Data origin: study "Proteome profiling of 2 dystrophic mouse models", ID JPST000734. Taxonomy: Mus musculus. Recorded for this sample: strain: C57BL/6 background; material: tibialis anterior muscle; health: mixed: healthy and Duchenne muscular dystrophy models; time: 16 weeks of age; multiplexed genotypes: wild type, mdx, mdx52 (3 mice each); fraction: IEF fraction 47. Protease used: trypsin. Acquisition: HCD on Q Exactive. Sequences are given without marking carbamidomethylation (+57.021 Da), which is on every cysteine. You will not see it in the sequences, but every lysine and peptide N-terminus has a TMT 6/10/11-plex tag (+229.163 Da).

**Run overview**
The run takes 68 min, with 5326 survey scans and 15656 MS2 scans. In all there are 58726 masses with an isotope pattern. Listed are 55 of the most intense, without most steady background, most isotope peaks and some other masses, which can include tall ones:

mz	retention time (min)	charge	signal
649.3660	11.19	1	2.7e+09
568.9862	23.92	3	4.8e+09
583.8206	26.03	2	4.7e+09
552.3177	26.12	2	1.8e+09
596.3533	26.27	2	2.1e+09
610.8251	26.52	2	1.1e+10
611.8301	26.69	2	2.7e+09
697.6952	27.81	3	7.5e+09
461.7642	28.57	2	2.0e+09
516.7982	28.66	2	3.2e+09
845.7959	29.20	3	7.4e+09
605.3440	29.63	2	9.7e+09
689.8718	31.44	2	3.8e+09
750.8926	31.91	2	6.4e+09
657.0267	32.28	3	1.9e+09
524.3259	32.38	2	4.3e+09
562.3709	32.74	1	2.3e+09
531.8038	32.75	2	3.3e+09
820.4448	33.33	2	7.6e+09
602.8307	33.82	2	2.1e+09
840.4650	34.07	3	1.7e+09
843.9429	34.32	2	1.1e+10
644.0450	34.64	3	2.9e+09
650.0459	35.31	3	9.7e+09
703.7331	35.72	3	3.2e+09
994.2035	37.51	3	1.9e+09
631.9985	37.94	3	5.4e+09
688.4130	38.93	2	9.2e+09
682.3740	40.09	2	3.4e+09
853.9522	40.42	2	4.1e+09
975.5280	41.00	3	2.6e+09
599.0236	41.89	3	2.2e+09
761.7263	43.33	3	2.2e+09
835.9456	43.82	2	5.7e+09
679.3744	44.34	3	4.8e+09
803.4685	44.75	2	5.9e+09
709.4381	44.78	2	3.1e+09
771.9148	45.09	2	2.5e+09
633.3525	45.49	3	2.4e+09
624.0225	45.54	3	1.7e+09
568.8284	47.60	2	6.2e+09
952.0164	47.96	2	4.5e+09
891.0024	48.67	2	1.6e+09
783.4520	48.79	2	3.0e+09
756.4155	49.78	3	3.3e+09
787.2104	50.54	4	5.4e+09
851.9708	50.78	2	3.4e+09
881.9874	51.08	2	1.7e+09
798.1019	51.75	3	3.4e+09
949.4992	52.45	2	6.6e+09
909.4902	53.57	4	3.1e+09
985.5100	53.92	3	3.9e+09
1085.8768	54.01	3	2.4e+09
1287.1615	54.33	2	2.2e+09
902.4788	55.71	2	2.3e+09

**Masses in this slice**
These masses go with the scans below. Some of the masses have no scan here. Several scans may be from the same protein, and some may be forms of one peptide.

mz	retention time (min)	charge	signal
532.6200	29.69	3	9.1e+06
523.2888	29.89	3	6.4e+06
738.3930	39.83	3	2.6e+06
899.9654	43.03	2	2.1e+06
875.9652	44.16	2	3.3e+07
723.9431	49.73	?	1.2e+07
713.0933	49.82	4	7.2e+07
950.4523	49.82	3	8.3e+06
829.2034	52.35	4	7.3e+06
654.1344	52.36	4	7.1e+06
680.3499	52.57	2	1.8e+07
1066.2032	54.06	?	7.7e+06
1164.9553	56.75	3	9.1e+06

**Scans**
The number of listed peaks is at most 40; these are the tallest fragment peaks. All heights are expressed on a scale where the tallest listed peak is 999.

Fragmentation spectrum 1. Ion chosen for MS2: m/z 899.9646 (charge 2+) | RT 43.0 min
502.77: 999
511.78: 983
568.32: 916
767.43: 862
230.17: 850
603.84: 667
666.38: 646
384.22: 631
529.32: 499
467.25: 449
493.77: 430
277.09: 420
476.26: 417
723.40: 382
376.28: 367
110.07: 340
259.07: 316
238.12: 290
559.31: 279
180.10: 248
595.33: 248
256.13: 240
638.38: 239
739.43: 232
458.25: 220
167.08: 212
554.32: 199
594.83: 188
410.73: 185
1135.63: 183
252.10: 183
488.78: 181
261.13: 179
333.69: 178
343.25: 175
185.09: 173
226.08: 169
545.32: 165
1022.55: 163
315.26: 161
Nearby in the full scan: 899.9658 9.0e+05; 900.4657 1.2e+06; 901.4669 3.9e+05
Matched peaks: b1 +I = 343.25, b3 +GE = 529.32, b4 +H = 666.38, b5 +T = 767.43, b7++ +PS = 476.26, b8 +A = 1022.55, b8++ = 511.78, b9 +L = 1135.63, b9++ = 568.32, b10++ +A = 603.84, b7-H2O++ = 467.25, b8-H2O++ = 502.77, b9-H2O++ = 559.31, b10-H2O++ = 594.83, a1 = 315.26, a4 = 638.38, a5 = 739.43, PS-H2O internal = 167.08, PS internal = 185.09, PSA-H2O internal = 238.12, PSA internal = 256.13, M(+15.99)E-H2O internal = 259.07, IM(+15.99) internal = 261.13, M(+15.99)E internal = 277.09, imm(H) = 110.07, intact tag = 230.17, b10-H2O++ M+1 = 595.33
Match: IGEHTPSALAIM(+15.99)ENA (confidence 0.99)

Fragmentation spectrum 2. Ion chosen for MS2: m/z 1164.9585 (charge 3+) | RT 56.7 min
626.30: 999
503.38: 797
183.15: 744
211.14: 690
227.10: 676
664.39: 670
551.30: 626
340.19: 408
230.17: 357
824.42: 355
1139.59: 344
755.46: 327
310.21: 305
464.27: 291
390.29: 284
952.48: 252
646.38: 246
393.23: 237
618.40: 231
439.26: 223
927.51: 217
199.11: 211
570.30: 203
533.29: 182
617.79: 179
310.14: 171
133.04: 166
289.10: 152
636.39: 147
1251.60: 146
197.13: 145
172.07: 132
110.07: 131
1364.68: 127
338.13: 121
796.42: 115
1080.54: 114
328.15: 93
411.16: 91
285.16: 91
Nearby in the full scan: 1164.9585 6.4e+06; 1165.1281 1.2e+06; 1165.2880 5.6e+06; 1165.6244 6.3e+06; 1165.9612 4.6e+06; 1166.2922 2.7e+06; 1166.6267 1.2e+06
Matched peaks: no ion series assigned
Match: unassigned

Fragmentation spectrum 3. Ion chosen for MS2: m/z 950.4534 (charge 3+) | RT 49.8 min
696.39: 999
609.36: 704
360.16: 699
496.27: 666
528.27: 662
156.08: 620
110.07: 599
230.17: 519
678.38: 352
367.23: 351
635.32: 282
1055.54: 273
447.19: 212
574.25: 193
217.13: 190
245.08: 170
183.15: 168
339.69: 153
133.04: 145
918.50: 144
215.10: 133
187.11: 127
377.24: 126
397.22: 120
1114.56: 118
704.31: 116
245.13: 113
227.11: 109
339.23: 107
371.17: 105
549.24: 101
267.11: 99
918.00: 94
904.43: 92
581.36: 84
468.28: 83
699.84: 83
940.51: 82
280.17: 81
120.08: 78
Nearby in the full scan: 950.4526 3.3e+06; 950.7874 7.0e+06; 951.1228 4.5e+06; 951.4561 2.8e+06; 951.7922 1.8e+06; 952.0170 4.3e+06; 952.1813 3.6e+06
Matched peaks: y1 +H = 156.08, y2 +A = 227.11, b1 +H = 367.23, b2 +E = 496.27, b3 +I = 609.36, b4 +S = 696.39, b5++ +P = 397.22, b6 +F = 940.51, b7 +D = 1055.54, b7++ = 528.27, b9++ +VD = 635.32, b10++ +E = 699.84, y6-CH4SO = 704.31, y8-CH4SO = 904.43, y10-CH4SO = 1114.56, b4-H2O = 678.38, b4-H2O++ = 339.69, a1 = 339.23, a2 = 468.28, a3 = 581.36, DV-CO internal = 187.11, DV internal = 215.10, PF-CO internal = 217.13, DE internal = 245.08, PF internal = 245.13, HE internal = 267.11, PFD internal = 360.16, ICP internal = 371.17, SPFD internal = 447.19, PFDVD internal = 574.25, imm(H) = 110.07, imm(F) = 120.08, imm(C(cam)) = 133.04, intact tag = 230.17
Match: HEISPFDVDEICPISLHEM(+15.99)QAH (confidence 0.90)

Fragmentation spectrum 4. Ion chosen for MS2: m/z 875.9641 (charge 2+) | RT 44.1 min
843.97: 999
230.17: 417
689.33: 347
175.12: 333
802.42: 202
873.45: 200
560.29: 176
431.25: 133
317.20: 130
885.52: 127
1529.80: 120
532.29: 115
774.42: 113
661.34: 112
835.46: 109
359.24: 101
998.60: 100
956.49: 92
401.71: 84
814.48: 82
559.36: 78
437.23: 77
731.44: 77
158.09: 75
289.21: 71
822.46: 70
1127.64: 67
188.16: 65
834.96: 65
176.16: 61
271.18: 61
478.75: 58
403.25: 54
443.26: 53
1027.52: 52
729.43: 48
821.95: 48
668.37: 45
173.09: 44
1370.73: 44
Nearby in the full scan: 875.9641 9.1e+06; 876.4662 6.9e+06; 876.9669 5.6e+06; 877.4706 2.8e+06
Matched peaks: y1 +R = 175.12, y3 +AL = 359.24, y5 +VT = 559.36, y7 +AT = 731.44, b1 +S = 317.20, b2 +N = 431.25, b3 +E = 560.29, b4 +E = 689.33, b5 +I = 802.42, b6 +A = 873.45, y1-NH3 = 158.09, y2-NH3 = 271.18, y4-NH3 = 443.26, y8-CH4SO = 814.48, y9-CH4SO = 885.52, y10-CH4SO = 998.60, y11-CH4SO = 1127.64, y13-CH4SO = 1370.73, b7-CH4SO = 956.49, b8-CH4SO = 1027.52, a1 = 289.21, a2 = 403.25, a3 = 532.29, a4 = 661.34, a5 = 774.42, p-CH4SO++ = 843.97, AT internal = 173.09, intact tag = 230.17
Match: SNEEIAM(+15.99)ATVTALR (confidence 0.99)

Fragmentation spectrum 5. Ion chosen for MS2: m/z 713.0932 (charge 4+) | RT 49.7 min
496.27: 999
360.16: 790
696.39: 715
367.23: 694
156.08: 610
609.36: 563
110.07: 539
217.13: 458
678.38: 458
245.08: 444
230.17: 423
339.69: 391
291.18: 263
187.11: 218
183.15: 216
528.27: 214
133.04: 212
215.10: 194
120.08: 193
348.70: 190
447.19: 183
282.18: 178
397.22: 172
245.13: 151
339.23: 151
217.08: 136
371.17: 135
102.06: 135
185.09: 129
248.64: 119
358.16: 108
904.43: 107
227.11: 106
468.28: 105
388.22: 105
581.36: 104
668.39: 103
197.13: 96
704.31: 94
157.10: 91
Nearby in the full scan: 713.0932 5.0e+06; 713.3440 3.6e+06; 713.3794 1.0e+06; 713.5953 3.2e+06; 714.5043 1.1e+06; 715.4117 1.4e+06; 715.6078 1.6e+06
The same neutral mass as scan 3, at another charge and at about the same time. The peaks in common include that scan's b1, b2, b3, b4, b5++, b7++, y1 and y2.
Matched peaks: y1 +H = 156.08, y2 +A = 227.11, b1 +H = 367.23, b2 +E = 496.27, b2++ = 248.64, b3 +I = 609.36, b4 +S = 696.39, b4++ = 348.70, b5++ +P = 397.22, b7++ +FD = 528.27, y6-CH4SO = 704.31, y8-CH4SO = 904.43, b4-H2O = 678.38, b4-H2O++ = 339.69, b5-H2O++ = 388.22, a1 = 339.23, a2 = 468.28, a3 = 581.36, a4 = 668.39, SP-CO internal = 157.10, SP internal = 185.09, DV-CO internal = 187.11, DV internal = 215.10, DE-CO internal = 217.08, PF-CO internal = 217.13, DE internal = 245.08, PF internal = 245.13, DEI internal = 358.16, PFD internal = 360.16, ICP internal = 371.17, SPFD internal = 447.19, imm(E) = 102.06, imm(H) = 110.07, imm(F) = 120.08, imm(C(cam)) = 133.04, intact tag = 230.17
Match: HEISPFDVDEICPISLHEM(+15.99)QAH (confidence 0.85); or other (confidence 0.15)

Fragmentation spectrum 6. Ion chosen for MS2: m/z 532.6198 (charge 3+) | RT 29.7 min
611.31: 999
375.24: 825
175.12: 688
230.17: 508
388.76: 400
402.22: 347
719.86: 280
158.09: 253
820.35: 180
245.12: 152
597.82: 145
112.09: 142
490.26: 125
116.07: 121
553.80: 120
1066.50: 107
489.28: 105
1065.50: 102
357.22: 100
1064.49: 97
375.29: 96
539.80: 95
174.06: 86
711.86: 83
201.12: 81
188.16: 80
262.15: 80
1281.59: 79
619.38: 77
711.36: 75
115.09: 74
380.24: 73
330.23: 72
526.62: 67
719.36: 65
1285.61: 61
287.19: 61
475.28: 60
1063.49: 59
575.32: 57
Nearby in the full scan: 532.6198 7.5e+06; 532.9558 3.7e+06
Matched peaks: y1 +R = 175.12, y2 +S = 262.15, y3 +L = 375.24, y4 +D = 490.26, y7++ +KW(+31.99)E = 597.82, b1 +G = 287.19, b2 +D = 402.22, b3++ +K = 380.24, b4++ +W(+31.99) = 489.28, b5++ +E = 553.80, b6++ +D = 611.31, y1-NH3 = 158.09, y2-NH3 = 245.12, y3-H2O = 357.22, y6-NH3 = 820.35, p-H2O+++ = 526.62, LS internal = 201.12, imm(R-NH3) = 112.09, intact tag = 230.17
Match: GDKW(+31.99)EDLSR (confidence 0.90)

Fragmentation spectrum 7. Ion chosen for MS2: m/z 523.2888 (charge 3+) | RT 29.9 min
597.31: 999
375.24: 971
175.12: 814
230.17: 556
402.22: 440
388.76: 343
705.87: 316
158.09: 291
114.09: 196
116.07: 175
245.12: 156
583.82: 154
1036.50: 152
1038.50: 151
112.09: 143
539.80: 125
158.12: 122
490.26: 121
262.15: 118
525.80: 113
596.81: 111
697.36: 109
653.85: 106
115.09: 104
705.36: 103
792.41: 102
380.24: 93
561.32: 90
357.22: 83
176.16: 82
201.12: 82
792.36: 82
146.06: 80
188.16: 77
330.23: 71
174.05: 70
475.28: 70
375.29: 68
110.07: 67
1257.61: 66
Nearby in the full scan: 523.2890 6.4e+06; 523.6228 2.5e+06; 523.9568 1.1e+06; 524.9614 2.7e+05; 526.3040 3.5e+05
Against scan 6, the neutral mass is about 27.99 Da lighter. Shared peaks include that scan's b2, b3++, y1, y2, y3 and y4. Shifted by that mass, divided by the ion's charge: that scan's b4++ to 475.28, b5++ to 539.80, b6++ to 597.31, y7++ to 583.82.
Matched peaks: y1 +R = 175.12, y2 +S = 262.15, y3 +L = 375.24, y4 +D = 490.26, y7++ +KW(+3.99)E = 583.82, b2 +GD = 402.22, b3++ +K = 380.24, b4++ +W(+3.99) = 475.28, b5++ +E = 539.80, b6++ +D = 597.31, b7++ +L = 653.85, y1-NH3 = 158.09, y2-NH3 = 245.12, y3-H2O = 357.22, y6-NH3 = 792.36, LS internal = 201.12, DKW(+3.99)E internal = 792.41, imm(R-NH3) = 112.09, intact tag = 230.17
Match: GDKW(+3.99)EDLSR (confidence 0.90)

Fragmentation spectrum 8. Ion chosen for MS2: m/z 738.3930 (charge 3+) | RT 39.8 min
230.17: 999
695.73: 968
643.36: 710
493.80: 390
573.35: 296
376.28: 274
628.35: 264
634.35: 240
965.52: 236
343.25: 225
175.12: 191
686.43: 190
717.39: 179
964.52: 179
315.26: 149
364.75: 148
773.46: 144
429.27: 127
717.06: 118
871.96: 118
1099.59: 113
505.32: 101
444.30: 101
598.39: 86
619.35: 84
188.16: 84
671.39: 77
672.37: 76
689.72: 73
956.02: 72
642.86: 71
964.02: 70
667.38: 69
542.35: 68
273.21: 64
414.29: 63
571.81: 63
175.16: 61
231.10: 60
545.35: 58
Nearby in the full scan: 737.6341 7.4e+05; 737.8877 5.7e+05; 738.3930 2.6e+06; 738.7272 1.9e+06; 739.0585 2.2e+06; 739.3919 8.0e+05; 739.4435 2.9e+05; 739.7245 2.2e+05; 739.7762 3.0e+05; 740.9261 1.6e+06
Matched peaks: y1 +R = 175.12, b1 +L = 343.25, b2 +T = 444.30, b3 +E = 573.35, b4 +L = 686.43, b5 +S = 773.46, b8-CH4SO = 1099.59, a1 = 315.26, a3 = 545.35, p-CH4SO+++ = 717.06, intact tag = 230.17, p-CH4SO+++ M+1 = 717.39
Match: LTELSM(+15.99)QDEELM(+15.99)KR (confidence 0.90)

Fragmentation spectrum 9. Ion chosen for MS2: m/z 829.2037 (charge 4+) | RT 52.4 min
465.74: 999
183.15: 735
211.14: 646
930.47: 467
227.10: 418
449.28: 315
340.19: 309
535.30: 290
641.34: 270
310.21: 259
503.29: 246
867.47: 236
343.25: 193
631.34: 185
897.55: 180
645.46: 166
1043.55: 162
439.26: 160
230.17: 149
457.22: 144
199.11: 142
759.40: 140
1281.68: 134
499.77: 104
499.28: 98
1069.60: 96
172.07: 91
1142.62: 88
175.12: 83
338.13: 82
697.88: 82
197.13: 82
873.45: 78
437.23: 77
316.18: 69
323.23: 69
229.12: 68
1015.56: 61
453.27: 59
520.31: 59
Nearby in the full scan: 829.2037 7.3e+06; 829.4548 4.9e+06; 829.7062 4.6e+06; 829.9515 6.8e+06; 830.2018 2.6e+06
Matched peaks: y1 +R = 175.12, y3 +LK = 645.46, y3++ = 323.23, y5 +HD = 897.55, y5++ = 449.28, y7 +GD = 1069.60, y7++ = 535.30, y9 +PD = 1281.68, y9++ = 641.34, y10++ +L = 697.88, y13++ +PEI = 867.47, b1 +I = 343.25, b2 +C = 503.29, b3 +Q = 631.34, b4 +Q = 759.40, b5 +N = 873.45, b6 +G = 930.47, b7 +I = 1043.55, b8 +V = 1142.62, a7 = 1015.56, NG internal = 172.07, PI-CO internal = 183.15, VP internal = 197.13, EP-CO internal = 199.11, PI internal = 211.14, EP internal = 227.10, VE internal = 229.12, IVP internal = 310.21, PEI internal = 340.19, PIVE internal = 439.26, PEIL internal = 453.27, intact tag = 230.17
Match: ICQQNGIVPIVEPEILPDGDHDLKR (confidence 0.99)

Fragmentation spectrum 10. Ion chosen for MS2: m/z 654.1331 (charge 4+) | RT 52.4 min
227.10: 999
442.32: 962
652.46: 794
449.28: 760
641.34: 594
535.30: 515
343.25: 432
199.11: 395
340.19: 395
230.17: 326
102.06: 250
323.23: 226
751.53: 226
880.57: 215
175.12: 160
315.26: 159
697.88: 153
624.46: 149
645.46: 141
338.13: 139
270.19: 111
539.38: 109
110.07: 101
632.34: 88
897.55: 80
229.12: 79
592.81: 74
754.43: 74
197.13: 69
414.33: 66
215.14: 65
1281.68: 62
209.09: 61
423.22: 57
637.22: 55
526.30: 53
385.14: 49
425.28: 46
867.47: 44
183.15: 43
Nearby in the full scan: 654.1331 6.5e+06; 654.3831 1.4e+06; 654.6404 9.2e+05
Against scan 9, this peptide measures about 700.28 Da lighter. The two peak together, so the shorter may have broken off the longer in the ion source. Recurring here: that scan's y3++, y5, y5++, y7++, y9, y9++, y10++ and y13++.
Matched peaks: y1 +R = 175.12, y3 +LK = 645.46, y3++ = 323.23, y5 +HD = 897.55, y5++ = 449.28, y7++ +GD = 535.30, y8++ +D = 592.81, y9 +P = 1281.68, y9++ = 641.34, y10++ +L = 697.88, y11++ +I = 754.43, y13++ +PE = 867.47, b1 +I = 343.25, b2 +V = 442.32, b3 +P = 539.38, b4 +I = 652.46, b5 +V = 751.53, b6 +E = 880.57, y7-H2O++ = 526.30, y9-H2O++ = 632.34, a1 = 315.26, a2 = 414.33, a4 = 624.46, VP internal = 197.13, EP-CO internal = 199.11, EP-H2O internal = 209.09, EP internal = 227.10, VE internal = 229.12, PEI internal = 340.19, PDGD internal = 385.14, PDGDHD internal = 637.22, imm(E) = 102.06, imm(H) = 110.07, intact tag = 230.17
Match: IVPIVEPEILPDGDHDLKR (confidence 0.99)

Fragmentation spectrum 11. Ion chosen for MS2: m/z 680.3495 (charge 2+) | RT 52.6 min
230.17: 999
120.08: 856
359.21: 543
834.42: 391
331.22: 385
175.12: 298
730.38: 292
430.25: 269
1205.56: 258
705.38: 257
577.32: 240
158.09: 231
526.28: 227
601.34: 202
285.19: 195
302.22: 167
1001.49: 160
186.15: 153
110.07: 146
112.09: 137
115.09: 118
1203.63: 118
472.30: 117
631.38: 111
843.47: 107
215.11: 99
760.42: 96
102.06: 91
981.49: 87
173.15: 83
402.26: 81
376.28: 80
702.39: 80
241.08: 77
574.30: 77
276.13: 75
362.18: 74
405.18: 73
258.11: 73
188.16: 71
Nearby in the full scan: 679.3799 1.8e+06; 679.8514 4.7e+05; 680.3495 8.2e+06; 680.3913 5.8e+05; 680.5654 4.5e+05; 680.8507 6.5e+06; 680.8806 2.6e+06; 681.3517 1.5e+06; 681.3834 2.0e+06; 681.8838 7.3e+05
Matched peaks: y1 +R = 175.12, y4 +FFG = 526.28, y8 = 1001.49, b1 +E = 359.21, b2 +A = 430.25, b3 +F = 577.32, b4 +Q = 705.38, b5 +E = 834.42, b6 +F = 981.49, y1-NH3 = 158.09, y2-NH3 = 215.11, y3-NH3 = 362.18, a1 = 331.22, a2 = 402.26, QE internal = 258.11, FQ internal = 276.13, FQE internal = 405.18, imm(E) = 102.06, imm(R-NH3) = 112.09, imm(F) = 120.08, intact tag = 230.17
Match: EAFQEFFGR (confidence 0.99)

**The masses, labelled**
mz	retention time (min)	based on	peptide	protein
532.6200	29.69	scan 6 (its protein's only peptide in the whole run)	GDKW(+31.99)EDLSR	Eif2b3 (rests on one peptide)
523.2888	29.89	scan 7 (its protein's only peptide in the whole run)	GDKW(+3.99)EDLSR	Eif2b3 (rests on one peptide)
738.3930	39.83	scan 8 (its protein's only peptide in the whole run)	LTELSM(+15.99)QDEELM(+15.99)KR	Timm10 (rests on one peptide)
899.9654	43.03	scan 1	IGEHTPSALAIM(+15.99)ENA	Aldoa
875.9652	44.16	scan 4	SNEEIAM(+15.99)ATVTALR	Aldoa
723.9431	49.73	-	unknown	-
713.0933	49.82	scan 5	HEISPFDVDEICPISLHEM(+15.99)QAH	Ampd1
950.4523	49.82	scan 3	HEISPFDVDEICPISLHEM(+15.99)QAH	Ampd1
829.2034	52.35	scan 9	ICQQNGIVPIVEPEILPDGDHDLKR	Aldoa (or a close relative)
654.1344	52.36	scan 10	IVPIVEPEILPDGDHDLKR	Aldoa (or a close relative)
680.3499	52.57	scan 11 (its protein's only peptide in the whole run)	EAFQEFFGR	Saa1 (rests on one peptide)
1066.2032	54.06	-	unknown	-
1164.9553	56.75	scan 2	unknown	-

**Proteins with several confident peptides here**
- Scans 1, 4, 9 and 10: 4 peptides of Fructose-bisphosphate aldolase A (Aldoa, P05064). These scans cover residues 154-168, 177-201 and 245-258 of its 364 residues. 2 of the peptides could also come from a close relative.